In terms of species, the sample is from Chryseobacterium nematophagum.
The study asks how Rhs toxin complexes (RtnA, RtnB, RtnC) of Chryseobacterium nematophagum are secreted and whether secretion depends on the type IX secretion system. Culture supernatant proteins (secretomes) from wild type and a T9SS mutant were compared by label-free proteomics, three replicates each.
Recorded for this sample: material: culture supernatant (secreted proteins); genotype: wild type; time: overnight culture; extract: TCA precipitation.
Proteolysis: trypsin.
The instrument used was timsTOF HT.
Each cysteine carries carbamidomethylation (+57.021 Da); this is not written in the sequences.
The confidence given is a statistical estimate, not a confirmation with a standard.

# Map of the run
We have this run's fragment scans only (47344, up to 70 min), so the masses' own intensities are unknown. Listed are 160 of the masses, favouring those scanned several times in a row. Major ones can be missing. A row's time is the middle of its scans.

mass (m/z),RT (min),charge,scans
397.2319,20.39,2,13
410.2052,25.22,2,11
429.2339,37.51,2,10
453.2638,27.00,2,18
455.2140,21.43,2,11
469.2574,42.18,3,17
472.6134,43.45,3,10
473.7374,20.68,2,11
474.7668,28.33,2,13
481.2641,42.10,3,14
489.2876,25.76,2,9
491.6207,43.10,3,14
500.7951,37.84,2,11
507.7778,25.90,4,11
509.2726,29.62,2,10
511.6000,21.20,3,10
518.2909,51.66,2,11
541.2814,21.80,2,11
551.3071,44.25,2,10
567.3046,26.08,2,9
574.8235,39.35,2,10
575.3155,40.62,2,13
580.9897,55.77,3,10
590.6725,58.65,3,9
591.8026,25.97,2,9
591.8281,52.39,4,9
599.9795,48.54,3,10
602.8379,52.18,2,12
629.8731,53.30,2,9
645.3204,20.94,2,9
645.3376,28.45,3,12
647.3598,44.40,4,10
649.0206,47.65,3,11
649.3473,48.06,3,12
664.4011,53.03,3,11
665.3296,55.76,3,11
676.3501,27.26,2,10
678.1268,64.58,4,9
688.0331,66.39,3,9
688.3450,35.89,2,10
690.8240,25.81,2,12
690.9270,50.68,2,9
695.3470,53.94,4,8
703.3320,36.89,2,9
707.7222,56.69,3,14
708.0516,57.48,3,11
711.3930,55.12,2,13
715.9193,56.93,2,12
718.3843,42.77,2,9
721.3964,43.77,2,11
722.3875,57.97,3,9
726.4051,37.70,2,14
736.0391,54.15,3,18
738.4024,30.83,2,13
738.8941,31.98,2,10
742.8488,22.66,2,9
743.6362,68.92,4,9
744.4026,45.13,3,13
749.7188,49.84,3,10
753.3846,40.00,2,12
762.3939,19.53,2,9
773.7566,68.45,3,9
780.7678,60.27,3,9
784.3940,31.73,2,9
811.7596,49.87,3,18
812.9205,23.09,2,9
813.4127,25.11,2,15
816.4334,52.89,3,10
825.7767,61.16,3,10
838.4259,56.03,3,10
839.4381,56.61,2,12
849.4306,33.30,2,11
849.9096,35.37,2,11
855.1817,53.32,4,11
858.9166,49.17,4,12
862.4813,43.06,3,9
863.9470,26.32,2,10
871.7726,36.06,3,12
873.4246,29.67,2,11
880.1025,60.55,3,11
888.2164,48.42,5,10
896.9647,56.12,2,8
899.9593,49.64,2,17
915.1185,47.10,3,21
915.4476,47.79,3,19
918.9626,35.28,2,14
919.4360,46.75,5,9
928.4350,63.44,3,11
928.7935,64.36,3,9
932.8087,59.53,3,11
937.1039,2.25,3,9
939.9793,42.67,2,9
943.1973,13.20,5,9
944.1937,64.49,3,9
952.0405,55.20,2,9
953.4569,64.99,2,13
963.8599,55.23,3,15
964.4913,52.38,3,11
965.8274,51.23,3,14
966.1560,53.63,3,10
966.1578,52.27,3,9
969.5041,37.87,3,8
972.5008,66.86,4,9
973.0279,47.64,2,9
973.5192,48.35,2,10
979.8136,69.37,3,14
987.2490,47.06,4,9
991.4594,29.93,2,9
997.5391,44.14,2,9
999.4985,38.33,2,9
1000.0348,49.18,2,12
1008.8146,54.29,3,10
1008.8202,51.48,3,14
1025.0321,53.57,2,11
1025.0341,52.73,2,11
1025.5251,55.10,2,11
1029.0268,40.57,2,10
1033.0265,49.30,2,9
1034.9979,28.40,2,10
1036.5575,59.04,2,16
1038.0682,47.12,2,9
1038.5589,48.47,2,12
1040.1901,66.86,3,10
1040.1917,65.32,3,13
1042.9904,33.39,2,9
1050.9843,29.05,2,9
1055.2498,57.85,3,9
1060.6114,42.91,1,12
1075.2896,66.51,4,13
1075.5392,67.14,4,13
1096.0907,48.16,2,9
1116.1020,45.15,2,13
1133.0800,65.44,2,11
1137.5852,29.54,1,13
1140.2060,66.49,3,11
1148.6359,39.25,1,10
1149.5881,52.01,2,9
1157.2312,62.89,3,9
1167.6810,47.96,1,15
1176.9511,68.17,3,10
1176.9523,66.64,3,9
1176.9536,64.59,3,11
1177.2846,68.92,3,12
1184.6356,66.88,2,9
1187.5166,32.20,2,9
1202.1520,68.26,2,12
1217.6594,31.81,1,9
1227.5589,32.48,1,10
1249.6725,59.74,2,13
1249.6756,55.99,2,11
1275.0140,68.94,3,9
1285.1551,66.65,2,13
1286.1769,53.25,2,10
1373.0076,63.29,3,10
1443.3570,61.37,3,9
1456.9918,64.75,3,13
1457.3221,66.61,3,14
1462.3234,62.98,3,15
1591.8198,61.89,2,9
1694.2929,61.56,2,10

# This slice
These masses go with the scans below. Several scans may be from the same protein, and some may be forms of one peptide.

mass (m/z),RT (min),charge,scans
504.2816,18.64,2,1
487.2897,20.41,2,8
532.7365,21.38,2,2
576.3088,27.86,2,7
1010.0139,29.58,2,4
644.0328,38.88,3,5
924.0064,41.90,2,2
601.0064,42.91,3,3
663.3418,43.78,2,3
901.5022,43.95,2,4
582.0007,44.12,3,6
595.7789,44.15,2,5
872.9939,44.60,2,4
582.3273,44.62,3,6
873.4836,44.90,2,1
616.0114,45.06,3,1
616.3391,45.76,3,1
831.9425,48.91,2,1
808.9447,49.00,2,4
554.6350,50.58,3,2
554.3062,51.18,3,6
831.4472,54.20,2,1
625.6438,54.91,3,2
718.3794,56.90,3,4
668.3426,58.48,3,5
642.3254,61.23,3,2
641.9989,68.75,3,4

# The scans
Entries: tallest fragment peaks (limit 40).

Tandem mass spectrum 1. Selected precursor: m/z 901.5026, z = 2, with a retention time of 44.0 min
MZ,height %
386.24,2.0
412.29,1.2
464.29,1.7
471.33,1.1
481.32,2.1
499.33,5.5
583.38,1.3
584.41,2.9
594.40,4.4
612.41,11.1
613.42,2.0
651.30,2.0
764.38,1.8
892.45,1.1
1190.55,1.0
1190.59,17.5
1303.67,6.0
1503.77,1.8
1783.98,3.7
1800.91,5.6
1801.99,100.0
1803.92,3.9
Proposed peptide: GKISILPSLQ(deam)LSQDSSK
Certainty: 0.60
Protein: DUF4403 family protein (D1632_02545, A0A3M7LI18), if the peptide is right
Annotation:
m/z 651.30: y6
m/z 764.38: y7
m/z 1190.59: y11
m/z 1303.67: y12
m/z 386.24: b4
m/z 499.33: b5
m/z 612.41: b6
m/z 481.32: b5-18
m/z 594.40: b6-18
m/z 1801.99: p

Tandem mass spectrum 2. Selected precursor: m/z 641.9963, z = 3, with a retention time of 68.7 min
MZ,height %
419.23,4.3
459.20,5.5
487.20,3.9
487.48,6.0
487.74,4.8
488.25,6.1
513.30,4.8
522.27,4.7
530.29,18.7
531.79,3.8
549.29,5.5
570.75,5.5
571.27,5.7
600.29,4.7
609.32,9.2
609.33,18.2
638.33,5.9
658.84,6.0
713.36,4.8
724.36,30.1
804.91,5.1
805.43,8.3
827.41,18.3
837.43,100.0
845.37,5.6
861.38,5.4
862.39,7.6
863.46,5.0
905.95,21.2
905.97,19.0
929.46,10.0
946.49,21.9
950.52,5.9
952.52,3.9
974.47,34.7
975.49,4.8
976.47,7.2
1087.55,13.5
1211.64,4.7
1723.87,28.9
Proposed peptide: LSDFHINFILDDISFK
Certainty: 0.99
Protein: DUF4403 family protein (D1632_02545, A0A3M7LI18)
Annotation:
m/z 609.33: y5
m/z 724.36: y6
m/z 837.43: y7
m/z 419.23: y7(2+)
m/z 950.52: y8
m/z 549.29: y9(2+)
m/z 1211.64: y10
m/z 804.91: y13(2+)
m/z 1723.87: y14
m/z 905.95: y15(2+)
m/z 713.36: b6
m/z 827.41: b7
m/z 974.47: b8
m/z 487.74: b8(2+)
m/z 1087.55: b9

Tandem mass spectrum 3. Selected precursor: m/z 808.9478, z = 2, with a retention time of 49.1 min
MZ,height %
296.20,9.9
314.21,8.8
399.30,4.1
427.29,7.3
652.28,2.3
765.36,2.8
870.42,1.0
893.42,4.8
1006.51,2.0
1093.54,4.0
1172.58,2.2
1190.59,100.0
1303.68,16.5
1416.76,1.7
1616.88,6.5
Proposed peptide: ISILPSLQLSQ(deam)DSSK
Certainty: 0.90
Protein: DUF4403 family protein (D1632_02545, A0A3M7LI18)
Annotation:
m/z 652.28: y6
m/z 765.36: y7
m/z 893.42: y8
m/z 1006.51: y9
m/z 1093.54: y10
m/z 1190.59: y11
m/z 1303.68: y12
m/z 1416.76: y13
m/z 314.21: b3
m/z 427.29: b4
m/z 1172.58: y11-18
m/z 296.20: b3-18
m/z 399.30: a4
m/z 1616.88: p

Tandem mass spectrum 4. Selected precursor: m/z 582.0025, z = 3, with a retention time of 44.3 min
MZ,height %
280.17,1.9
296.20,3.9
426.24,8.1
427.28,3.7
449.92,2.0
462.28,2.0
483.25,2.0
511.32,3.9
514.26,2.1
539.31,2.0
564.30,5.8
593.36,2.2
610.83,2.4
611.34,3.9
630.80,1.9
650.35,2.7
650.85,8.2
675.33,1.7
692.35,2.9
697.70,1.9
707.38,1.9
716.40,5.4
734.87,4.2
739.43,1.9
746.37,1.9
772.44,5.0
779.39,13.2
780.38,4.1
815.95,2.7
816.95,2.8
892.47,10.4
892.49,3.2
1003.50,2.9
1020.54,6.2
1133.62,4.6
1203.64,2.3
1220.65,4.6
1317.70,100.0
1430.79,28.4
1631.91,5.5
Relative to scan 3, this peptide measures about 127.10 Da heavier. Recurring here: scan 3's b4. Moved by the same mass: scan 3's y6 to 779.39 (y7 here), y7 to 892.47 (y8 here), y8 to 1020.54 (y9 here), y9 to 1133.62 (y10 here), y10 to 1220.65 (y11 here).
Proposed peptide: ISILPSLQLSQDSSKK
Certainty: 0.99
Protein: DUF4403 family protein (D1632_02545, A0A3M7LI18)
Annotation:
m/z 564.30: y5
m/z 692.35: y6
m/z 779.39: y7
m/z 892.47: y8
m/z 1020.54: y9
m/z 1133.62: y10
m/z 1220.65: y11
m/z 610.83: y11(2+)
m/z 1317.70: y12
m/z 1430.79: y13
m/z 772.44: y14(2+)
m/z 815.95: y15(2+)
m/z 427.28: b4
m/z 675.33: y6-17
m/z 1003.50: y9-17
m/z 1203.64: y11-17
m/z 650.35: y12-18(2+)
m/z 650.85: y12-17(2+)
m/z 707.38: y13-17(2+)
m/z 296.20: b3-18
m/z 593.36: b6-18
m/z 426.24: internal-PSLQ

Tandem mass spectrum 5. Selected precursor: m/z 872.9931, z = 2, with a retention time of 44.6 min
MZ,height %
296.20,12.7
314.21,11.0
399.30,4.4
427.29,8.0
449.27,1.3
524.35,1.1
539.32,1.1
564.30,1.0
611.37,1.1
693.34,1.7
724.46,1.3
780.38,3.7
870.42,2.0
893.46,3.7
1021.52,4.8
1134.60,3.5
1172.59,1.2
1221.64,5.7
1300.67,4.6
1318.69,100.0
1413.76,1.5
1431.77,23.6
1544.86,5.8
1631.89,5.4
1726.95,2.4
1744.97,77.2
Against scan 4, the neutral mass is about 0.99 Da heavier. Shared peaks include scan 4's b4 and y5. Moved by the same mass: that scan's y6 to 693.34, y7 to 780.38, y8 to 893.46, y9 to 1021.52, y10 to 1134.60.
Proposed peptide: ISILPSLQLSQ(deam)DSSKK
Certainty: 0.99
Protein: DUF4403 family protein (D1632_02545, A0A3M7LI18)
Annotation:
m/z 449.27: y4
m/z 564.30: y5
m/z 693.34: y6
m/z 780.38: y7
m/z 893.46: y8
m/z 1021.52: y9
m/z 1134.60: y10
m/z 1221.64: y11
m/z 1318.69: y12
m/z 1431.77: y13
m/z 1544.86: y14
m/z 1631.89: y15
m/z 314.21: b3
m/z 427.29: b4
m/z 524.35: b5
m/z 611.37: b6
m/z 724.46: b7
m/z 1300.67: y12-18
m/z 1413.76: y13-18
m/z 296.20: b3-18
m/z 399.30: a4
m/z 1744.97: p
m/z 539.32: internal-PSLQL

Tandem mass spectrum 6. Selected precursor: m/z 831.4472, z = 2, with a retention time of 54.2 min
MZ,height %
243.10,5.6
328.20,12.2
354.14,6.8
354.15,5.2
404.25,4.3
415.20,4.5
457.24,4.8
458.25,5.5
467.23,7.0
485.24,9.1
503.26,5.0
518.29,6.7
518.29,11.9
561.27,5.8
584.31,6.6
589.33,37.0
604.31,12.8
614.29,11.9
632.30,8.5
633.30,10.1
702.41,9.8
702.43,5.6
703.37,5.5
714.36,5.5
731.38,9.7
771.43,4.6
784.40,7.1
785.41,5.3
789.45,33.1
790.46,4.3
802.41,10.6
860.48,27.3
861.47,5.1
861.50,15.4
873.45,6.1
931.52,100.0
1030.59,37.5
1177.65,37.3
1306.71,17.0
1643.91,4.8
Proposed peptide: GGAGLQ(deam)FVAASIANSGLK
Certainty: 0.99
Protein: DUF4403 family protein (D1632_02545, A0A3M7LI18)
Annotation:
m/z 404.25: y4
m/z 518.29: y5
m/z 589.33: y6
m/z 702.41: y7
m/z 789.45: y8
m/z 860.48: y9
m/z 931.52: y10
m/z 1030.59: y11
m/z 1177.65: y12
m/z 1306.71: y13
m/z 243.10: b4
m/z 485.24: b6
m/z 632.30: b7
m/z 731.38: b8
m/z 802.41: b9
m/z 873.45: b10
m/z 771.43: y8-18
m/z 467.23: b6-18
m/z 614.29: b7-18
m/z 714.36: b8-17
m/z 784.40: b9-18
m/z 457.24: a6
m/z 604.31: a7

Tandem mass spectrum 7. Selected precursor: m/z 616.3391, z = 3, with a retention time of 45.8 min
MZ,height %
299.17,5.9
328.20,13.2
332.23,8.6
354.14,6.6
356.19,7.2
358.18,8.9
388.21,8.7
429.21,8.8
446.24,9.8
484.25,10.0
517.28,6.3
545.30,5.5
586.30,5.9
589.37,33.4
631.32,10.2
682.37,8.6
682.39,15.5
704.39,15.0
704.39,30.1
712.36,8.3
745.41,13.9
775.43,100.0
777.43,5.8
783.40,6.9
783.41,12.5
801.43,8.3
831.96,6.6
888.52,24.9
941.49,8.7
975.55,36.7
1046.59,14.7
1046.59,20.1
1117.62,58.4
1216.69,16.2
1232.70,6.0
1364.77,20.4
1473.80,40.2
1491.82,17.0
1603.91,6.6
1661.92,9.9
Proposed peptide: GGAGLQFVAASIAN(deam)SGLKGK
Certainty: 0.99
Protein: DUF4403 family protein (D1632_02545, A0A3M7LI18)
Annotation:
m/z 332.23: y3
m/z 589.37: y6
m/z 704.39: y7
m/z 775.43: y8
m/z 388.21: y8(2+)
m/z 888.52: y9
m/z 975.55: y10
m/z 1046.59: y11
m/z 1117.62: y12
m/z 1216.69: y13
m/z 682.39: y14(2+)
m/z 1491.82: y15
m/z 1661.92: y17
m/z 356.19: b5
m/z 484.25: b6
m/z 631.32: b7
m/z 801.43: b9
m/z 1473.80: y15-18
m/z 783.41: b9-18
m/z 941.49: b11-18
m/z 328.20: a5
m/z 299.17: internal-GLQ
m/z 446.24: internal-GLQF

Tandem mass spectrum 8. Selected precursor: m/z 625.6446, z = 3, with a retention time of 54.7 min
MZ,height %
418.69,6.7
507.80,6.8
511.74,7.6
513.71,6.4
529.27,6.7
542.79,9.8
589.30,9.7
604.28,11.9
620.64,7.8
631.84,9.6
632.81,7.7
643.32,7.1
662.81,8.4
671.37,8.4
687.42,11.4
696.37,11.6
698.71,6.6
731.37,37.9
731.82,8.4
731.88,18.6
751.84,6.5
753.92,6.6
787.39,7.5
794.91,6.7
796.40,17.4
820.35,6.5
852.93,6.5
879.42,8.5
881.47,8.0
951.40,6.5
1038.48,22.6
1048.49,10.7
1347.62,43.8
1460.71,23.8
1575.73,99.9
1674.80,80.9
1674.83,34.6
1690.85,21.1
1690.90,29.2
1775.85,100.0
Proposed peptide: VTVDINGKVETDMYYK
Certainty: 0.90
Protein: DUF4403 family protein (D1632_02545, A0A3M7LI18)
Annotation:
m/z 604.28: y4
m/z 820.35: y6
m/z 1347.62: y11
m/z 1460.71: y12
m/z 1575.73: y13
m/z 1674.80: y14
m/z 1775.85: y15
m/z 879.42: y15-18(2+)

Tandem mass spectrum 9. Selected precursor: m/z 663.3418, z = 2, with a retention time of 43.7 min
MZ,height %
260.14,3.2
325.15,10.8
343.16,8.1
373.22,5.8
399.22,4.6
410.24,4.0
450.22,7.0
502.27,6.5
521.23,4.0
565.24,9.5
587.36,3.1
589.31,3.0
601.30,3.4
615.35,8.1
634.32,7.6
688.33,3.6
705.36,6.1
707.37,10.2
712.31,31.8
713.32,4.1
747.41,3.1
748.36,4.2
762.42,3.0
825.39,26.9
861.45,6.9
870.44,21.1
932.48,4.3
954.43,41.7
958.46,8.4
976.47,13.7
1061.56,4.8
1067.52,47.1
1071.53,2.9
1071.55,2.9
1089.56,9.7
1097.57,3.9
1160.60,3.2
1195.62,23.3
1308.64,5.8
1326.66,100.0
Proposed peptide: EVNLYNKN(deam)LAF
Certainty: 0.90
Close rivals: EVNLYN(deam)KNLAF [0.05]
Protein: DUF4403 family protein (D1632_02545, A0A3M7LI18)
Annotation (top candidate):
m/z 707.37: y6
m/z 870.44: y7
m/z 1097.57: y9
m/z 343.16: b3
m/z 861.45: b7
m/z 976.47: b8
m/z 1089.56: b9
m/z 1160.60: b10
m/z 325.15: b3-18
m/z 601.30: b5-18
m/z 958.46: b8-18
m/z 1071.55: b9-18
m/z 1061.56: a9
m/z 521.23: internal-YNKN(deam)

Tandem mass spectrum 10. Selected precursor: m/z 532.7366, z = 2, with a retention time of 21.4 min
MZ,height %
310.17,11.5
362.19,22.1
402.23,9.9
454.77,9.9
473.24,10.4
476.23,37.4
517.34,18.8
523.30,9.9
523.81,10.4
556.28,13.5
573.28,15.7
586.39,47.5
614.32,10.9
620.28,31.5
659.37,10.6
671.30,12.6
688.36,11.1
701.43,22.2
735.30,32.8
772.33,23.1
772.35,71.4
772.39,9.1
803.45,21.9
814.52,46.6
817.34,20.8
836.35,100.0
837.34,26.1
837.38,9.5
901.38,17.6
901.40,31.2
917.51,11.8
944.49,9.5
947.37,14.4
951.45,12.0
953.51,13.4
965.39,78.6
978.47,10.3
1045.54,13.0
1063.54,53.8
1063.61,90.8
Proposed peptide: VETDM(ox)YYK
Certainty: 0.99
Protein: DUF4403 family protein (D1632_02545, A0A3M7LI18)
Annotation:
m/z 310.17: y2
m/z 473.24: y3
m/z 620.28: y4
m/z 735.30: y5
m/z 836.35: y6
m/z 965.39: y7
m/z 556.28: y4-64
m/z 772.35: y6-64
m/z 901.40: y7-64
m/z 947.37: y7-18

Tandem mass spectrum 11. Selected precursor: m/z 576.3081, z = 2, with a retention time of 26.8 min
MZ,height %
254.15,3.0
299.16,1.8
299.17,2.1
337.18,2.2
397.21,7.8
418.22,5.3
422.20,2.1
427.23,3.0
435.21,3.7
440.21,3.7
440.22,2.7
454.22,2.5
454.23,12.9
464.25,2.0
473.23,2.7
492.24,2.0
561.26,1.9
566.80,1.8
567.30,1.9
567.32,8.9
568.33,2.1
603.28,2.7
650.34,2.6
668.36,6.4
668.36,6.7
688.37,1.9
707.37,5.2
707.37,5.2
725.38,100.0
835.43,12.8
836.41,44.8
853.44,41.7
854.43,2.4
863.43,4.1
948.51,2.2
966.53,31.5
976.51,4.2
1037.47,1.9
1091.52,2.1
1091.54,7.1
Proposed peptide: ANIQGTLGYSK
Certainty: 0.99
Protein: DUF4403 family protein (D1632_02545, A0A3M7LI18)
Annotation:
m/z 397.21: y3
m/z 454.23: y4
m/z 567.32: y5
m/z 668.36: y6
m/z 725.38: y7
m/z 853.44: y8
m/z 966.53: y9
m/z 299.17: b3
m/z 427.23: b4
m/z 707.37: y7-18
m/z 835.43: y8-18
m/z 836.41: y8-17
m/z 418.22: y8-18(2+)
m/z 567.30: p-18(2+)

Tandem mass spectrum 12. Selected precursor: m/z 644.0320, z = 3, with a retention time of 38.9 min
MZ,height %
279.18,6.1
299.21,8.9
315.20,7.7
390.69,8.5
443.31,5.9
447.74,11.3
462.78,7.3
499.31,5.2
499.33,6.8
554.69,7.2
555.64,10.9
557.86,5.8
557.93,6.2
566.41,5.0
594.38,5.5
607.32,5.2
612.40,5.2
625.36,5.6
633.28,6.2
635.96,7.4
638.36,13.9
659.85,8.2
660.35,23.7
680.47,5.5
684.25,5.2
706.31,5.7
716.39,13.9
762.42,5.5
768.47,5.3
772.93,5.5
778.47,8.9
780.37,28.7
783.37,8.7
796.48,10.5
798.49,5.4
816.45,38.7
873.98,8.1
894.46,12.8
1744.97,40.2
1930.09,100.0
Against scan 5, the neutral mass is about 185.10 Da heavier. Shared peaks include that scan's y7. Moved by the same mass: scan 5's b4 to 612.40 (b6 here), b6 to 796.48 (b8 here).
Proposed peptide: GKISILPSLQLSQ(deam)DSSKK
Certainty: 0.80
Protein: DUF4403 family protein (D1632_02545, A0A3M7LI18), if the peptide is right
Annotation:
m/z 780.37: y7
m/z 390.69: y7(2+)
m/z 659.85: y12(2+)
m/z 716.39: y13(2+)
m/z 772.93: y14(2+)
m/z 816.45: y15(2+)
m/z 1744.97: y16
m/z 299.21: b3
m/z 499.33: b5
m/z 612.40: b6
m/z 796.48: b8
m/z 778.47: b8-18
m/z 638.36: p-17(3+)
m/z 1930.09: p

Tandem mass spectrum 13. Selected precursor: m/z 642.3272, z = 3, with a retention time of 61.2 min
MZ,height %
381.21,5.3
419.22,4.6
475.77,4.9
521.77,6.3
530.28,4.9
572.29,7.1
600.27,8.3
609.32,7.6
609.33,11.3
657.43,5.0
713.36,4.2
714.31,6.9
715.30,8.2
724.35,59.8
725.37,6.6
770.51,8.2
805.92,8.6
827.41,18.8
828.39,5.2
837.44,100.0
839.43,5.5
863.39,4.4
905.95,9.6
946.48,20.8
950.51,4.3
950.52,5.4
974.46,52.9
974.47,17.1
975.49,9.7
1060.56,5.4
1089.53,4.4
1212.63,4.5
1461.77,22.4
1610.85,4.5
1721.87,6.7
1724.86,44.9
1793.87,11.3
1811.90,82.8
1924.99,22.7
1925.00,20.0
Proposed peptide: LSDFHINFILDDISFK via the M+1 peak
Certainty: 0.90
Protein: DUF4403 family protein (D1632_02545, A0A3M7LI18)
Annotation:
m/z 381.21: y3
m/z 609.33: y5
m/z 724.35: y6
m/z 837.44: y7
m/z 419.22: y7(2+)
m/z 950.52: y8
m/z 475.77: y8(2+)
m/z 1461.77: y12
m/z 905.95: y15(2+)
m/z 600.27: b5
m/z 713.36: b6
m/z 827.41: b7
m/z 974.47: b8
m/z 1793.87: y15-17
m/z 572.29: a5
m/z 946.48: a8

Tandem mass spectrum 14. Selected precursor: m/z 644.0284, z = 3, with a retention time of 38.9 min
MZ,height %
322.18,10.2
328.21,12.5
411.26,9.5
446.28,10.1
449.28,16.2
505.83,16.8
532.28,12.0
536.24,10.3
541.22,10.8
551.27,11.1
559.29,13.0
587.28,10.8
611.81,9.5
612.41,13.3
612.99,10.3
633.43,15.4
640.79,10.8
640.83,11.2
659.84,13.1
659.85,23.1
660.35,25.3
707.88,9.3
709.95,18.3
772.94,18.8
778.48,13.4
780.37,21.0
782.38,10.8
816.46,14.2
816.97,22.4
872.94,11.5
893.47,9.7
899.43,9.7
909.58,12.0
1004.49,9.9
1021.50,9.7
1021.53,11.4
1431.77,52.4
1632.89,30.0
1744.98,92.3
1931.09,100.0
Relative to scan 5, the neutral mass is about 185.09 Da heavier. Recurring here: that scan's y4, y7, y8, y9 and y13. Moved by the same mass: scan 5's b7 to 909.58 (b9 here).
Proposed peptide: GKISILPSLQLSQ(deam)DSSKK
Certainty: 0.95
Protein: DUF4403 family protein (D1632_02545, A0A3M7LI18)
Annotation:
m/z 449.28: y4
m/z 780.37: y7
m/z 893.47: y8
m/z 1021.53: y9
m/z 659.84: y12(2+)
m/z 1431.77: y13
m/z 772.94: y14(2+)
m/z 816.46: y15(2+)
m/z 1744.98: y16
m/z 612.41: b6
m/z 909.58: b9
m/z 1004.49: y9-17
m/z 559.29: y10-17(2+)
m/z 707.88: y13-17(2+)
m/z 778.48: b8-18
m/z 446.28: b9-18(2+)
m/z 411.26: internal-SILP

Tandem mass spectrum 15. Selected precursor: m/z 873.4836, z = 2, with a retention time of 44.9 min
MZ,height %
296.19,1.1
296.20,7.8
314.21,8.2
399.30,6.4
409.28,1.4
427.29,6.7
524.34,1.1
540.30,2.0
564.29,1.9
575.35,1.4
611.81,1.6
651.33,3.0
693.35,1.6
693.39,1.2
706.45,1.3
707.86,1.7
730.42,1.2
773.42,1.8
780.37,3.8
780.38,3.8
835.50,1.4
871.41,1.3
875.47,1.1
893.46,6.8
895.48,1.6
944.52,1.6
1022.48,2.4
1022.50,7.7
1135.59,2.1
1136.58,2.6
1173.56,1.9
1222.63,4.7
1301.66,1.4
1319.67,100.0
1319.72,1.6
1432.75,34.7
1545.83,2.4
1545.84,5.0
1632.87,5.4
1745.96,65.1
Against scan 5, the neutral mass is about 0.98 Da heavier. Recurring here: scan 5's b3, b4, b5, y5, y6, y7 and y8. Shifted by that mass: scan 5's y9 to 1022.50, y10 to 1135.59, y11 to 1222.63, y12 to 1319.67, y13 to 1432.75.
Proposed peptide: ISILPSLQ(deam)LSQ(deam)DSSKK
Certainty: 0.99
Protein: DUF4403 family protein (D1632_02545, A0A3M7LI18)
Annotation:
m/z 564.29: y5
m/z 693.35: y6
m/z 780.38: y7
m/z 893.46: y8
m/z 1022.50: y9
m/z 1135.59: y10
m/z 1222.63: y11
m/z 611.81: y11(2+)
m/z 1319.67: y12
m/z 1432.75: y13
m/z 1545.83: y14
m/z 773.42: y14(2+)
m/z 1632.87: y15
m/z 314.21: b3
m/z 427.29: b4
m/z 524.34: b5
m/z 1301.66: y12-18
m/z 651.33: y12-18(2+)
m/z 707.86: y13-18(2+)
m/z 296.20: b3-18
m/z 409.28: b4-18
m/z 706.45: b7-18
m/z 835.50: b8-18
m/z 399.30: a4
m/z 1745.96: p
m/z 540.30: internal-PSLQ(deam)L

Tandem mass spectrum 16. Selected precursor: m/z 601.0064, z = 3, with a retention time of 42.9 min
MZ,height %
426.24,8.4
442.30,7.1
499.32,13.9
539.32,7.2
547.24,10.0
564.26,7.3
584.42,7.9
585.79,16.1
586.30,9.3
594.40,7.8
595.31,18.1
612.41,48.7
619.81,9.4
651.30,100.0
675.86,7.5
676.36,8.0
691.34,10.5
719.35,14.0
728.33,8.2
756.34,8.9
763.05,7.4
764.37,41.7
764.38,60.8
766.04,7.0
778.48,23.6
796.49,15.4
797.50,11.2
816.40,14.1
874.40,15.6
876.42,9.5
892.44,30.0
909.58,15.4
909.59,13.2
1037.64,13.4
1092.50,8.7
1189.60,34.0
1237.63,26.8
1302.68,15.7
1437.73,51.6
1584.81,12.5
Against scan 14, this peptide measures about 129.07 Da lighter. Shared peaks include that scan's b6 and b9. Shifted by that mass, divided by the ion's charge: that scan's y7 to 651.30 (y6 here), y12(2+) to 595.31 (y11(2+) here), y13 to 1302.68 (y12 here).
Proposed peptide: GKISILPSLQLSQDSSK
Certainty: 0.90
Protein: DUF4403 family protein (D1632_02545, A0A3M7LI18)
Annotation:
m/z 564.26: y5
m/z 651.30: y6
m/z 764.38: y7
m/z 892.44: y8
m/z 1189.60: y11
m/z 595.31: y11(2+)
m/z 1302.68: y12
m/z 499.32: b5
m/z 612.41: b6
m/z 796.49: b8
m/z 909.58: b9
m/z 1037.64: b10
m/z 547.24: y5-17
m/z 586.30: y11-18(2+)
m/z 594.40: b6-18
m/z 778.48: b8-18
m/z 426.24: internal-PSLQ
m/z 442.30: internal-KISI
m/z 539.32: internal-PSLQL

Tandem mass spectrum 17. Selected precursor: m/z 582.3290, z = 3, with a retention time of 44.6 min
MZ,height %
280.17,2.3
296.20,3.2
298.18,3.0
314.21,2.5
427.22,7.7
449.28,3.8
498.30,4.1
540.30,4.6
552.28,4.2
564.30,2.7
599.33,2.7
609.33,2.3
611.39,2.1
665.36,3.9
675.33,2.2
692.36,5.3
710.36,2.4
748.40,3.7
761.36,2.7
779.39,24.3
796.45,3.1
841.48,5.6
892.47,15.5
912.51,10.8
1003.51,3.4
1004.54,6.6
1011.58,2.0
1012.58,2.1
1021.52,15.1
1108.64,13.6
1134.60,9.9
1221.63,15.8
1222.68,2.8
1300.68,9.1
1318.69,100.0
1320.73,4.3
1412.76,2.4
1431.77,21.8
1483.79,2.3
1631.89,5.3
The same neutral mass as scan 5, at another charge and at about the same time. A modification may sit on another residue here, which would move the fragments between the two sites. Recurring here: that scan's y4, y5, y9, y10, y11, y12, y13 and y15.
Proposed peptide: ISILPSLQ(deam)LSQDSSKK
Certainty: 0.99
Protein: DUF4403 family protein (D1632_02545, A0A3M7LI18)
Annotation:
m/z 449.28: y4
m/z 564.30: y5
m/z 692.36: y6
m/z 779.39: y7
m/z 892.47: y8
m/z 1021.52: y9
m/z 1134.60: y10
m/z 1221.63: y11
m/z 1318.69: y12
m/z 1431.77: y13
m/z 1631.89: y15
m/z 314.21: b3
m/z 675.33: y6-17
m/z 1003.51: y9-18
m/z 1300.68: y12-18
m/z 296.20: b3-18
m/z 280.17: internal-LPS-18
m/z 298.18: internal-LPS
m/z 427.22: internal-PSLQ(deam)
m/z 540.30: internal-PSLQ(deam)L

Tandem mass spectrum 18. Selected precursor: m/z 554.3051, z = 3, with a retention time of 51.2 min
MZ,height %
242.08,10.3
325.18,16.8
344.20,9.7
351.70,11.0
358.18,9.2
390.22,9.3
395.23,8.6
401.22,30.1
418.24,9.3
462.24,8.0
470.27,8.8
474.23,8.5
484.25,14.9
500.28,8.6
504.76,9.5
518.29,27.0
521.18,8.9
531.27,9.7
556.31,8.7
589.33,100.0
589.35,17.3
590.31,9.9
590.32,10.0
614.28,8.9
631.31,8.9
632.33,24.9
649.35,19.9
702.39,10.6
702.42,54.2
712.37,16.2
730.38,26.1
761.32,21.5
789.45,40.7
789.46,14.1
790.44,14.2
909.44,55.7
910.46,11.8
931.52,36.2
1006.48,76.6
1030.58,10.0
Against scan 6, the neutral mass is about 0.99 Da lighter. Shared peaks include that scan's y5, y6, y7, y8, y10 and y11. Shifted by that mass: scan 6's b6 to 484.25, b7 to 631.31, b8 to 730.38.
Proposed peptide: GGAGLQFVAASIANSGLK
Certainty: 0.90
Protein: DUF4403 family protein (D1632_02545, A0A3M7LI18)
Annotation:
m/z 518.29: y5
m/z 589.33: y6
m/z 702.42: y7
m/z 789.45: y8
m/z 395.23: y8(2+)
m/z 931.52: y10
m/z 1030.58: y11
m/z 484.25: b6
m/z 631.31: b7
m/z 730.38: b8
m/z 500.28: y5-18
m/z 614.28: b7-17
m/z 712.37: b8-18
m/z 702.39: a8

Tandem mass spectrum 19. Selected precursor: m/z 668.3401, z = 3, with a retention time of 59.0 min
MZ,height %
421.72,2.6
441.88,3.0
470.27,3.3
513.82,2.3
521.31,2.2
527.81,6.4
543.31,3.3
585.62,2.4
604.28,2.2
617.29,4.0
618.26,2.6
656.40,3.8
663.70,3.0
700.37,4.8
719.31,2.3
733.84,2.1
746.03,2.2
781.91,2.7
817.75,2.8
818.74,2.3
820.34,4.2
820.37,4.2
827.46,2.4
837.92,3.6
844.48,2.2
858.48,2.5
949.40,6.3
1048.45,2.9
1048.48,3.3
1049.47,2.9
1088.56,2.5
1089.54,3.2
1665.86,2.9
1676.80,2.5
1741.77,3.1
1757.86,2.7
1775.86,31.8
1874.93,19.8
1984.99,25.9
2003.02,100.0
Compared with scan 8, the neutral mass is about 128.09 Da heavier. Shared peaks include that scan's y4, y6 and y15.
Proposed peptide: KVTVDINGKVETDMYYK
Certainty: 0.99
Protein: DUF4403 family protein (D1632_02545, A0A3M7LI18)
Annotation:
m/z 604.28: y4
m/z 719.31: y5
m/z 820.34: y6
m/z 949.40: y7
m/z 1048.45: y8
m/z 617.29: y10(2+)
m/z 837.92: y14(2+)
m/z 1775.86: y15
m/z 1874.93: y16
m/z 543.31: b5
m/z 656.40: b6
m/z 827.46: b8
m/z 527.81: b10(2+)
m/z 700.37: b13(2+)
m/z 1757.86: y15-18
m/z 1676.80: b15-17
m/z 2003.02: p
m/z 1049.47: y8 M+1

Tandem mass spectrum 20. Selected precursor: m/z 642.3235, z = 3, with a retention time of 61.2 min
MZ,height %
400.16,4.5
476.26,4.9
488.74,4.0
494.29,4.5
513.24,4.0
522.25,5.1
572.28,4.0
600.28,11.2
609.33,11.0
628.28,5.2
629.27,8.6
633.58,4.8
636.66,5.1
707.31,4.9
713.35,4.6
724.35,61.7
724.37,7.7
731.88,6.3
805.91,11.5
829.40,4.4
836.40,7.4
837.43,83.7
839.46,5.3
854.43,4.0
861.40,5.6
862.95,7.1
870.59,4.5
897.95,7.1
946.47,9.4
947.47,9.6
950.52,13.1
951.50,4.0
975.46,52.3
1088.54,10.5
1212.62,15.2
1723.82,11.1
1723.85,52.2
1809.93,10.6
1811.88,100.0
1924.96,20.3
Compared with scan 2, the neutral mass is about 0.98 Da heavier. The peaks in common include that scan's b6, y5, y6, y7 and y8. Shifted by that mass: scan 2's b8 to 975.46, b9 to 1088.54, y10 to 1212.62.
Proposed peptide: LSDFHIN(deam)FILDDISFK
Certainty: 0.95
Protein: DUF4403 family protein (D1632_02545, A0A3M7LI18)
Annotation:
m/z 494.29: y4
m/z 609.33: y5
m/z 724.35: y6
m/z 837.43: y7
m/z 950.52: y8
m/z 1212.62: y10
m/z 731.88: y12(2+)
m/z 1811.88: y15
m/z 600.28: b5
m/z 713.35: b6
m/z 975.46: b8
m/z 1088.54: b9
m/z 854.43: y14-17(2+)
m/z 572.28: a5
m/z 636.66: p-17(3+)
m/z 1924.96: p
m/z 400.16: internal-DFH

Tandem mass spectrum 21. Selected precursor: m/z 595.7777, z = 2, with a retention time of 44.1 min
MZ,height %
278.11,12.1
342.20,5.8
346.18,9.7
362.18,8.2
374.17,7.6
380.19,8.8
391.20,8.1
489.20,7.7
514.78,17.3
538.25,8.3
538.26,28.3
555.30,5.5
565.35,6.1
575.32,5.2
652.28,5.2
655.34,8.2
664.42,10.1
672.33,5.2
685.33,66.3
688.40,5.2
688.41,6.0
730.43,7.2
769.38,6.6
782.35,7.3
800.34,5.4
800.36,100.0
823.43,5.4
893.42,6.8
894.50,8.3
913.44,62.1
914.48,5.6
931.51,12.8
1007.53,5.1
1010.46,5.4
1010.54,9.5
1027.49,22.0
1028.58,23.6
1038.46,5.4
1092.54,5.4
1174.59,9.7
Proposed peptide: YNIN(deam)FFESR
Certainty: 0.99
Protein: DUF4403 family protein (D1632_02545, A0A3M7LI18)
Annotation:
m/z 538.26: y4
m/z 685.33: y5
m/z 913.44: y7
m/z 1027.49: y8
m/z 278.11: b2
m/z 391.20: b3
m/z 800.36: b6
m/z 1010.46: y8-17
m/z 374.17: b3-17
m/z 489.20: b4-17
m/z 782.35: b6-18

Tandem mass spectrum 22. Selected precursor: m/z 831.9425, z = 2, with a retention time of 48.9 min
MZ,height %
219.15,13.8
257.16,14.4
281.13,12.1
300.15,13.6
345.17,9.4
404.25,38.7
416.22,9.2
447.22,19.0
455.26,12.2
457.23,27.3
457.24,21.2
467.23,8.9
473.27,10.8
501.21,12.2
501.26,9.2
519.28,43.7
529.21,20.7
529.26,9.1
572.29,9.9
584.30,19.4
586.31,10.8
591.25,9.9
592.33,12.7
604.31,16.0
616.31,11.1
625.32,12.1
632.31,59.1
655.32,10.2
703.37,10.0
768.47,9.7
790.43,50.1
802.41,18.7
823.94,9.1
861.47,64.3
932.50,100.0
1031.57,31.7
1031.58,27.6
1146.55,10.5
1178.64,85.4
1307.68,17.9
Against scan 6, the neutral mass is about 0.99 Da heavier. Recurring here: scan 6's b7, b9 and y4. Moved by the same mass: scan 6's y5 to 519.28, y8 to 790.43, y9 to 861.47, y10 to 932.50, y11 to 1031.57.
Proposed peptide: GGAGLQ(deam)FVAASIAN(deam)SGLK
Certainty: 0.90
Protein: DUF4403 family protein (D1632_02545, A0A3M7LI18)
Annotation:
m/z 404.25: y4
m/z 519.28: y5
m/z 790.43: y8
m/z 861.47: y9
m/z 932.50: y10
m/z 1031.57: y11
m/z 1178.64: y12
m/z 1307.68: y13
m/z 632.31: b7
m/z 802.41: b9
m/z 467.23: b6-18
m/z 300.15: internal-GLQ(deam)
m/z 447.22: internal-GLQ(deam)F

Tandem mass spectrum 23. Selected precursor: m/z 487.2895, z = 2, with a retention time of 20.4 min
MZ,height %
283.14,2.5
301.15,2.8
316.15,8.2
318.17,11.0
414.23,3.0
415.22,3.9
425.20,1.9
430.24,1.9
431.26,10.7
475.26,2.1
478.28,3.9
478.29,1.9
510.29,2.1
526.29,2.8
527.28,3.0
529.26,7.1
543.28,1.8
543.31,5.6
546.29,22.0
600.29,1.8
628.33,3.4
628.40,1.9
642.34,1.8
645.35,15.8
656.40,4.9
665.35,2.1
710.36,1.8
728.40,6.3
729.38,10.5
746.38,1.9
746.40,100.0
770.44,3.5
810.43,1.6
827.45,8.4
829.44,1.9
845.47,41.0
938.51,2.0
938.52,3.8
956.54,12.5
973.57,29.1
Against scan 19, this peptide measures about 1029.43 Da lighter. Recurring here: that scan's b5, b6 and b8. Moved by the same mass: that scan's y15 to 746.40 (y7 here).
Proposed peptide: KVTVDINGK
Certainty: 0.99
Protein: DUF4403 family protein (D1632_02545, A0A3M7LI18)
Annotation:
m/z 318.17: y3
m/z 431.26: y4
m/z 546.29: y5
m/z 645.35: y6
m/z 746.40: y7
m/z 845.47: y8
m/z 543.31: b5
m/z 656.40: b6
m/z 770.44: b7
m/z 827.45: b8
m/z 414.23: b8(2+)
m/z 301.15: y3-17
m/z 529.26: y5-17
m/z 628.33: y6-17
m/z 728.40: y7-18
m/z 729.38: y7-17
m/z 526.29: b5-17
m/z 810.43: b8-17
m/z 628.40: a6
m/z 478.29: p-18(2+)
m/z 973.57: p
m/z 316.15: internal-TVD
m/z 415.22: internal-VTVD

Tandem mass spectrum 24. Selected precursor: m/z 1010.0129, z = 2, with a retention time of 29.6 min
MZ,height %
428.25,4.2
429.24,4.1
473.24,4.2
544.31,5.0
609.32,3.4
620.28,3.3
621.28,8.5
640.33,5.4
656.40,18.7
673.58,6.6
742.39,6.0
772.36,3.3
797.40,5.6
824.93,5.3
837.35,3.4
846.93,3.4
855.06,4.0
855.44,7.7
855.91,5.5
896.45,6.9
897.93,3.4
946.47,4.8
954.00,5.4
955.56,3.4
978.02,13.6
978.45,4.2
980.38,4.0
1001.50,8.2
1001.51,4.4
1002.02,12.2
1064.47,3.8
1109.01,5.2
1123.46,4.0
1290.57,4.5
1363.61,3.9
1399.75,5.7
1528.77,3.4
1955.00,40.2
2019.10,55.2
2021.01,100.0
Relative to scan 19, this peptide measures about 16.01 Da heavier. The peaks in common include scan 19's b6. Shifted by that mass: that scan's y4 to 620.28, y8 to 1064.47.
Proposed peptide: KVTVDINGKVETDM(ox)YYK
Certainty: 0.90
Protein: DUF4403 family protein (D1632_02545, A0A3M7LI18)
Annotation:
m/z 473.24: y3
m/z 620.28: y4
m/z 1064.47: y8
m/z 1363.61: y11
m/z 656.40: b6
m/z 955.56: b9
m/z 1399.75: b13
m/z 772.36: y6-64
m/z 1528.77: b14-18
m/z 846.93: b15-17(2+)
m/z 1001.50: p-17(2+)

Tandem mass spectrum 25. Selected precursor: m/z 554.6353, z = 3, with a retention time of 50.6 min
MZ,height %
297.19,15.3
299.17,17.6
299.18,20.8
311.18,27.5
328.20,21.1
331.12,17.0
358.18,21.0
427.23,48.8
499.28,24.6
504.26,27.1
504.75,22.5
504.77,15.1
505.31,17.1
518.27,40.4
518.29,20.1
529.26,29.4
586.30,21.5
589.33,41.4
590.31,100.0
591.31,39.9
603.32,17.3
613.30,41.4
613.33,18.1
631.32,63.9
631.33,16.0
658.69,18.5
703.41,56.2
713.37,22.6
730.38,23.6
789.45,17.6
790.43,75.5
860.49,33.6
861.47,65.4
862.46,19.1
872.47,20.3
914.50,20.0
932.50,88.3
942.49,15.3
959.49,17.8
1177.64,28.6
Relative to scan 22, this peptide measures about 0.99 Da lighter. The peaks in common include that scan's y8, y9 and y10. Shifted by that mass: scan 22's b7 to 631.32.
Proposed peptide: GGAGLQFVAASIAN(deam)SGLK
Certainty: 0.50
Protein: DUF4403 family protein (D1632_02545, A0A3M7LI18), if the peptide is right
Annotation:
m/z 590.31: y6
m/z 703.41: y7
m/z 790.43: y8
m/z 861.47: y9
m/z 932.50: y10
m/z 631.32: b7
m/z 730.38: b8
m/z 872.47: b10
m/z 959.49: b11
m/z 914.50: y10-18
m/z 613.30: b7-18
m/z 713.37: b8-17
m/z 603.32: a7
m/z 299.17: internal-GLQ
m/z 331.12: internal-AN(deam)SG

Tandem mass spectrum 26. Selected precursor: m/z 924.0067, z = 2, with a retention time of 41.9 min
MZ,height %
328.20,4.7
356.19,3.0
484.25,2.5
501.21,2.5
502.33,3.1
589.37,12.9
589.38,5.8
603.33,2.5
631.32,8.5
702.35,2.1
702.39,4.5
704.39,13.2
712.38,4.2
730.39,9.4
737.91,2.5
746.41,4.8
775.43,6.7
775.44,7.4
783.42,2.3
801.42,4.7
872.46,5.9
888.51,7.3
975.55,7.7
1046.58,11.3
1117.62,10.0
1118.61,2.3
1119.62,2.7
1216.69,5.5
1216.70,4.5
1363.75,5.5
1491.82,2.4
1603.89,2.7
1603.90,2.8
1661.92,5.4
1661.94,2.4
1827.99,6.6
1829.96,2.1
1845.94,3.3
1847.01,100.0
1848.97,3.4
Same neutral mass as scan 7, in a different charge state, but 4 min earlier. Shared peaks include scan 7's y8, y9, y10, y11, y12, y13, y15 and y17.
Proposed peptide: GGAGLQFVAASIAN(deam)SGLKGK
Certainty: 0.99
Protein: DUF4403 family protein (D1632_02545, A0A3M7LI18)
Annotation:
m/z 502.33: y5
m/z 589.37: y6
m/z 704.39: y7
m/z 775.43: y8
m/z 888.51: y9
m/z 975.55: y10
m/z 1046.58: y11
m/z 1117.62: y12
m/z 1216.69: y13
m/z 1363.75: y14
m/z 1491.82: y15
m/z 746.41: y15(2+)
m/z 1661.92: y17
m/z 356.19: b5
m/z 484.25: b6
m/z 631.32: b7
m/z 730.39: b8
m/z 801.42: b9
m/z 872.46: b10
m/z 737.91: y15-17(2+)
m/z 712.38: b8-18
m/z 783.42: b9-18
m/z 328.20: a5
m/z 702.39: a8
m/z 1847.01: p

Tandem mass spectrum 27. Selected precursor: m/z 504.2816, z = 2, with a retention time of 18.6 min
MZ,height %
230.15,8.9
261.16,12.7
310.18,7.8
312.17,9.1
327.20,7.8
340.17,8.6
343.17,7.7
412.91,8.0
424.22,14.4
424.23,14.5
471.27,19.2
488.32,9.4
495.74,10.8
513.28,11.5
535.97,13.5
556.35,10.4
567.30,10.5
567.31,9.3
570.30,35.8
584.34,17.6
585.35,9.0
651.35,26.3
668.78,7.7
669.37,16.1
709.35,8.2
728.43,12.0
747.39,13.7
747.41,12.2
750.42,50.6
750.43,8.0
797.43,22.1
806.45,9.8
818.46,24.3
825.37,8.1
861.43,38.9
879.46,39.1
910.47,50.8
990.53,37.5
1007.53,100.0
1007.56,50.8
Proposed peptide: KEVNLYNK
Certainty: 0.99
Protein: DUF4403 family protein (D1632_02545, A0A3M7LI18)
Annotation:
m/z 261.16: y2
m/z 424.22: y3
m/z 651.35: y5
m/z 750.42: y6
m/z 879.46: y7
m/z 471.27: b4
m/z 584.34: b5
m/z 747.41: b6
m/z 861.43: b7
m/z 567.31: b5-17
m/z 230.15: a2
m/z 556.35: a5
m/z 1007.56: p
m/z 327.20: internal-VNL

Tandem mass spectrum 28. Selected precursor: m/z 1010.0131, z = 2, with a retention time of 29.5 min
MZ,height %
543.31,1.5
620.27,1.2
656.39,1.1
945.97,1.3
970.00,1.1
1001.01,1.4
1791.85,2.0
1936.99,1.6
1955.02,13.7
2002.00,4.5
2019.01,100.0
Against scan 19, this peptide measures about 16.01 Da heavier. Shared peaks include that scan's b5 and b6. Shifted by that mass: scan 19's y15 to 1791.85.
Proposed peptide: KVTVDINGKVETDM(ox)YYK
Certainty: 0.90
Protein: DUF4403 family protein (D1632_02545, A0A3M7LI18)
Annotation:
m/z 620.27: y4
m/z 1791.85: y15
m/z 945.97: y16(2+)
m/z 543.31: b5
m/z 656.39: b6
m/z 1001.01: p-18(2+)
m/z 2019.01: p

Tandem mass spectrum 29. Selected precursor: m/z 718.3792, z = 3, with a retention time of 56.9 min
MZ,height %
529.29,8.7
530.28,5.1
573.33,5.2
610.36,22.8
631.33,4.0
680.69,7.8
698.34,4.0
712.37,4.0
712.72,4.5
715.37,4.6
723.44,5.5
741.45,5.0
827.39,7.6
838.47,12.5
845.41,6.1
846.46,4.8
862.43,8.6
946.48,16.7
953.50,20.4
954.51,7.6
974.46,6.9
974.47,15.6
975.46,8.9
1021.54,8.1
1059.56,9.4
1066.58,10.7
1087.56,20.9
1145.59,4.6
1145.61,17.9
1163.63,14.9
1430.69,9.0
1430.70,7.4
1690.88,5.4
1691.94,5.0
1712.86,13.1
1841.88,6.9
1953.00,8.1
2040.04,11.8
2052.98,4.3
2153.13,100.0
Relative to scan 2, this peptide measures about 229.15 Da heavier. The peaks in common include scan 2's b7, b8 and b9. Moved by the same mass: that scan's y5 to 838.47 (y7 here), y6 to 953.50 (y8 here), y7 to 1066.58 (y9 here), y14 to 1953.00 (y16 here).
Proposed peptide: LSDFHINFILDDISFKTK
Certainty: 0.99
Protein: DUF4403 family protein (D1632_02545, A0A3M7LI18)
Annotation:
m/z 610.36: y5
m/z 723.44: y6
m/z 838.47: y7
m/z 953.50: y8
m/z 1066.58: y9
m/z 1690.88: y14
m/z 1953.00: y16
m/z 2040.04: y17
m/z 680.69: y17(3+)
m/z 827.39: b7
m/z 974.47: b8
m/z 1087.56: b9
m/z 1430.69: b12
m/z 946.48: a8
m/z 1059.56: a9
m/z 712.37: p-18(3+)
m/z 712.72: p-17(3+)
m/z 2153.13: p

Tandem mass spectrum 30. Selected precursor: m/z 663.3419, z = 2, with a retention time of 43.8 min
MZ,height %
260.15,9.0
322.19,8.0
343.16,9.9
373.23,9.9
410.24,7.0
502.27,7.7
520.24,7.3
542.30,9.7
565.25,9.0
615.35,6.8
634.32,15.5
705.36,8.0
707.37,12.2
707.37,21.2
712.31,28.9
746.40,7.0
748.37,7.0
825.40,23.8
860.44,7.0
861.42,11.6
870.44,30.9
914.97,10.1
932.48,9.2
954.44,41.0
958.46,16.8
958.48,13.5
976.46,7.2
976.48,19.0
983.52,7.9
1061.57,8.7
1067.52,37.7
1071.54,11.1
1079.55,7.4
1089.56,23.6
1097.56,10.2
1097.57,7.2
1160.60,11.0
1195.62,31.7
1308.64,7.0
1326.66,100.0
The same precursor as scan 9 and at about the same time. Recurring here: scan 9's b3, b8, b9, b10, y6, y7 and y9.
Proposed peptide: EVNLYNKN(deam)LAF
Certainty: 0.65
Close rivals: EVNLYN(deam)KNLAF [0.30]
Protein: DUF4403 family protein (D1632_02545, A0A3M7LI18)
Annotation (top candidate):
m/z 707.37: y6
m/z 870.44: y7
m/z 983.52: y8
m/z 1097.56: y9
m/z 343.16: b3
m/z 976.48: b8
m/z 1089.56: b9
m/z 1160.60: b10
m/z 958.46: b8-18
m/z 1071.54: b9-18
m/z 1061.57: a9

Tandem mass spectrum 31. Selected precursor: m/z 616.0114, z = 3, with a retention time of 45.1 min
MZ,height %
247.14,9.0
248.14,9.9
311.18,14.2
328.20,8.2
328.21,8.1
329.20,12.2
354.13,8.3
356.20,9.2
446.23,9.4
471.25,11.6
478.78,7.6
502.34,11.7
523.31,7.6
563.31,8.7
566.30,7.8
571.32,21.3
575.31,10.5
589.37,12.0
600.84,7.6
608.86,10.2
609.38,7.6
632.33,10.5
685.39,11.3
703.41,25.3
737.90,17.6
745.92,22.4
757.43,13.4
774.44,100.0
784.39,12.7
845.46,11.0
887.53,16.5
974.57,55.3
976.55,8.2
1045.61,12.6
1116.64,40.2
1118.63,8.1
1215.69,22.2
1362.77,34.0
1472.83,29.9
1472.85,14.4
Against scan 7, this peptide measures about 0.98 Da lighter. The peaks in common include scan 7's b5 and y6. Shifted by that mass: scan 7's y7 to 703.41, y8 to 774.44, y9 to 887.53, y10 to 974.57, y11 to 1045.61.
Proposed peptide: GGAGLQFVAASIANSGLKGK
Certainty: 0.99
Protein: DUF4403 family protein (D1632_02545, A0A3M7LI18)
Annotation:
m/z 502.34: y5
m/z 589.37: y6
m/z 703.41: y7
m/z 774.44: y8
m/z 887.53: y9
m/z 974.57: y10
m/z 1045.61: y11
m/z 523.31: y11(2+)
m/z 1116.64: y12
m/z 1215.69: y13
m/z 1362.77: y14
m/z 745.92: y15(2+)
m/z 356.20: b5
m/z 685.39: y7-18
m/z 757.43: y8-17
m/z 478.78: y10-18(2+)
m/z 1472.83: y15-18
m/z 784.39: b9-17
m/z 328.20: a5

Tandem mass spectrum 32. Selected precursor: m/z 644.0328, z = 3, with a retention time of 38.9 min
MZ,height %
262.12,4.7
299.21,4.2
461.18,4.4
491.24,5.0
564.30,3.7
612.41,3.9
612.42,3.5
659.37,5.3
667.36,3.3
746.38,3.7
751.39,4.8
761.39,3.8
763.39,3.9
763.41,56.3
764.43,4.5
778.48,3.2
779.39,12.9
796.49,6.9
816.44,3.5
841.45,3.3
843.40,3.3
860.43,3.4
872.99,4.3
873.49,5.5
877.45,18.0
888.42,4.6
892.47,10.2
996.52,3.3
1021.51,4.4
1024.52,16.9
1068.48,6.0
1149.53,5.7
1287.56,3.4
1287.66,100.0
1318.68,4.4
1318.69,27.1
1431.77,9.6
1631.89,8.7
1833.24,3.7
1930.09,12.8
The same precursor as scan 14 and at about the same time. A modification may sit on another residue here, which would move the fragments between the two sites. The peaks in common include that scan's b6, y9 and y13.
Proposed peptide: GKISILPSLQ(deam)LSQDSSKK
Certainty: 0.99
Protein: DUF4403 family protein (D1632_02545, A0A3M7LI18)
Annotation:
m/z 564.30: y5
m/z 779.39: y7
m/z 892.47: y8
m/z 1021.51: y9
m/z 1318.69: y12
m/z 1431.77: y13
m/z 1631.89: y15
m/z 816.44: y15(2+)
m/z 872.99: y16(2+)
m/z 299.21: b3
m/z 612.41: b6
m/z 796.49: b8
m/z 761.39: y7-18
m/z 764.43: y14-17(2+)
m/z 778.48: b8-18
m/z 1930.09: p
m/z 873.49: y16(2+) M+1

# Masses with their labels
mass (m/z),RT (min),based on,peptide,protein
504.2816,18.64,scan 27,KEVNLYNK,DUF4403 family protein (A0A3M7LI18)
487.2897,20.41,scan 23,KVTVDINGK,DUF4403 family protein (A0A3M7LI18)
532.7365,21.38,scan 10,VETDM(ox)YYK,DUF4403 family protein (A0A3M7LI18)
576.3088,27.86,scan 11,ANIQGTLGYSK,DUF4403 family protein (A0A3M7LI18)
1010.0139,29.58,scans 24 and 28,KVTVDINGKVETDM(ox)YYK,DUF4403 family protein (A0A3M7LI18)
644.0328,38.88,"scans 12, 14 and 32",GKISILPSLQ(deam)LSQDSSKK,DUF4403 family protein (A0A3M7LI18)
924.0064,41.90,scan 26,GGAGLQFVAASIAN(deam)SGLKGK,DUF4403 family protein (A0A3M7LI18)
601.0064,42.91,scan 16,GKISILPSLQLSQDSSK,DUF4403 family protein (A0A3M7LI18)
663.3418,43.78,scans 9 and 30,EVNLYNKN(deam)LAF (site uncertain),DUF4403 family protein (A0A3M7LI18)
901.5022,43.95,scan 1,GKISILPSLQ(deam)LSQDSSK (uncertain),"DUF4403 family protein (A0A3M7LI18), if the peptide is right"
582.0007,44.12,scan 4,ISILPSLQLSQDSSKK,DUF4403 family protein (A0A3M7LI18)
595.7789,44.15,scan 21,YNIN(deam)FFESR,DUF4403 family protein (A0A3M7LI18)
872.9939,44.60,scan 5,ISILPSLQLSQ(deam)DSSKK,DUF4403 family protein (A0A3M7LI18)
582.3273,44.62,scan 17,ISILPSLQ(deam)LSQDSSKK,DUF4403 family protein (A0A3M7LI18)
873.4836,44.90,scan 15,ISILPSLQ(deam)LSQ(deam)DSSKK,DUF4403 family protein (A0A3M7LI18)
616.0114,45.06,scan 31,GGAGLQFVAASIANSGLKGK,DUF4403 family protein (A0A3M7LI18)
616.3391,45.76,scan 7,GGAGLQFVAASIAN(deam)SGLKGK,DUF4403 family protein (A0A3M7LI18)
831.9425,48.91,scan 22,GGAGLQ(deam)FVAASIAN(deam)SGLK,DUF4403 family protein (A0A3M7LI18)
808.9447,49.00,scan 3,ISILPSLQLSQ(deam)DSSK,DUF4403 family protein (A0A3M7LI18)
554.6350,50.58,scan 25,GGAGLQFVAASIAN(deam)SGLK (uncertain),"DUF4403 family protein (A0A3M7LI18), if the peptide is right"
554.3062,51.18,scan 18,GGAGLQFVAASIANSGLK,DUF4403 family protein (A0A3M7LI18)
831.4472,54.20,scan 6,GGAGLQ(deam)FVAASIANSGLK,DUF4403 family protein (A0A3M7LI18)
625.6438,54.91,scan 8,VTVDINGKVETDMYYK,DUF4403 family protein (A0A3M7LI18)
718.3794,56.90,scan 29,LSDFHINFILDDISFKTK,DUF4403 family protein (A0A3M7LI18)
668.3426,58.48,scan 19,KVTVDINGKVETDMYYK,DUF4403 family protein (A0A3M7LI18)
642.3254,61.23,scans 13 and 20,LSDFHIN(deam)FILDDISFK,DUF4403 family protein (A0A3M7LI18)
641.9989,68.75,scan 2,LSDFHINFILDDISFK,DUF4403 family protein (A0A3M7LI18)

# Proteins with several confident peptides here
- Scans 2, 3, 4, 5, 6, 7, 8, 9, 10, 11, 13, 14, 15, 16, 17, 18, 19, 20, 21, 22, 23, 24, 26, 27, 28, 29, 30, 31 and 32: 16 peptides of DUF4403 family protein (D1632_02545, A0A3M7LI18). These scans cover residues 237-274, 364-415 and 432-443 of its 443 residues. Scans 1, 12 and 25 may belong here too.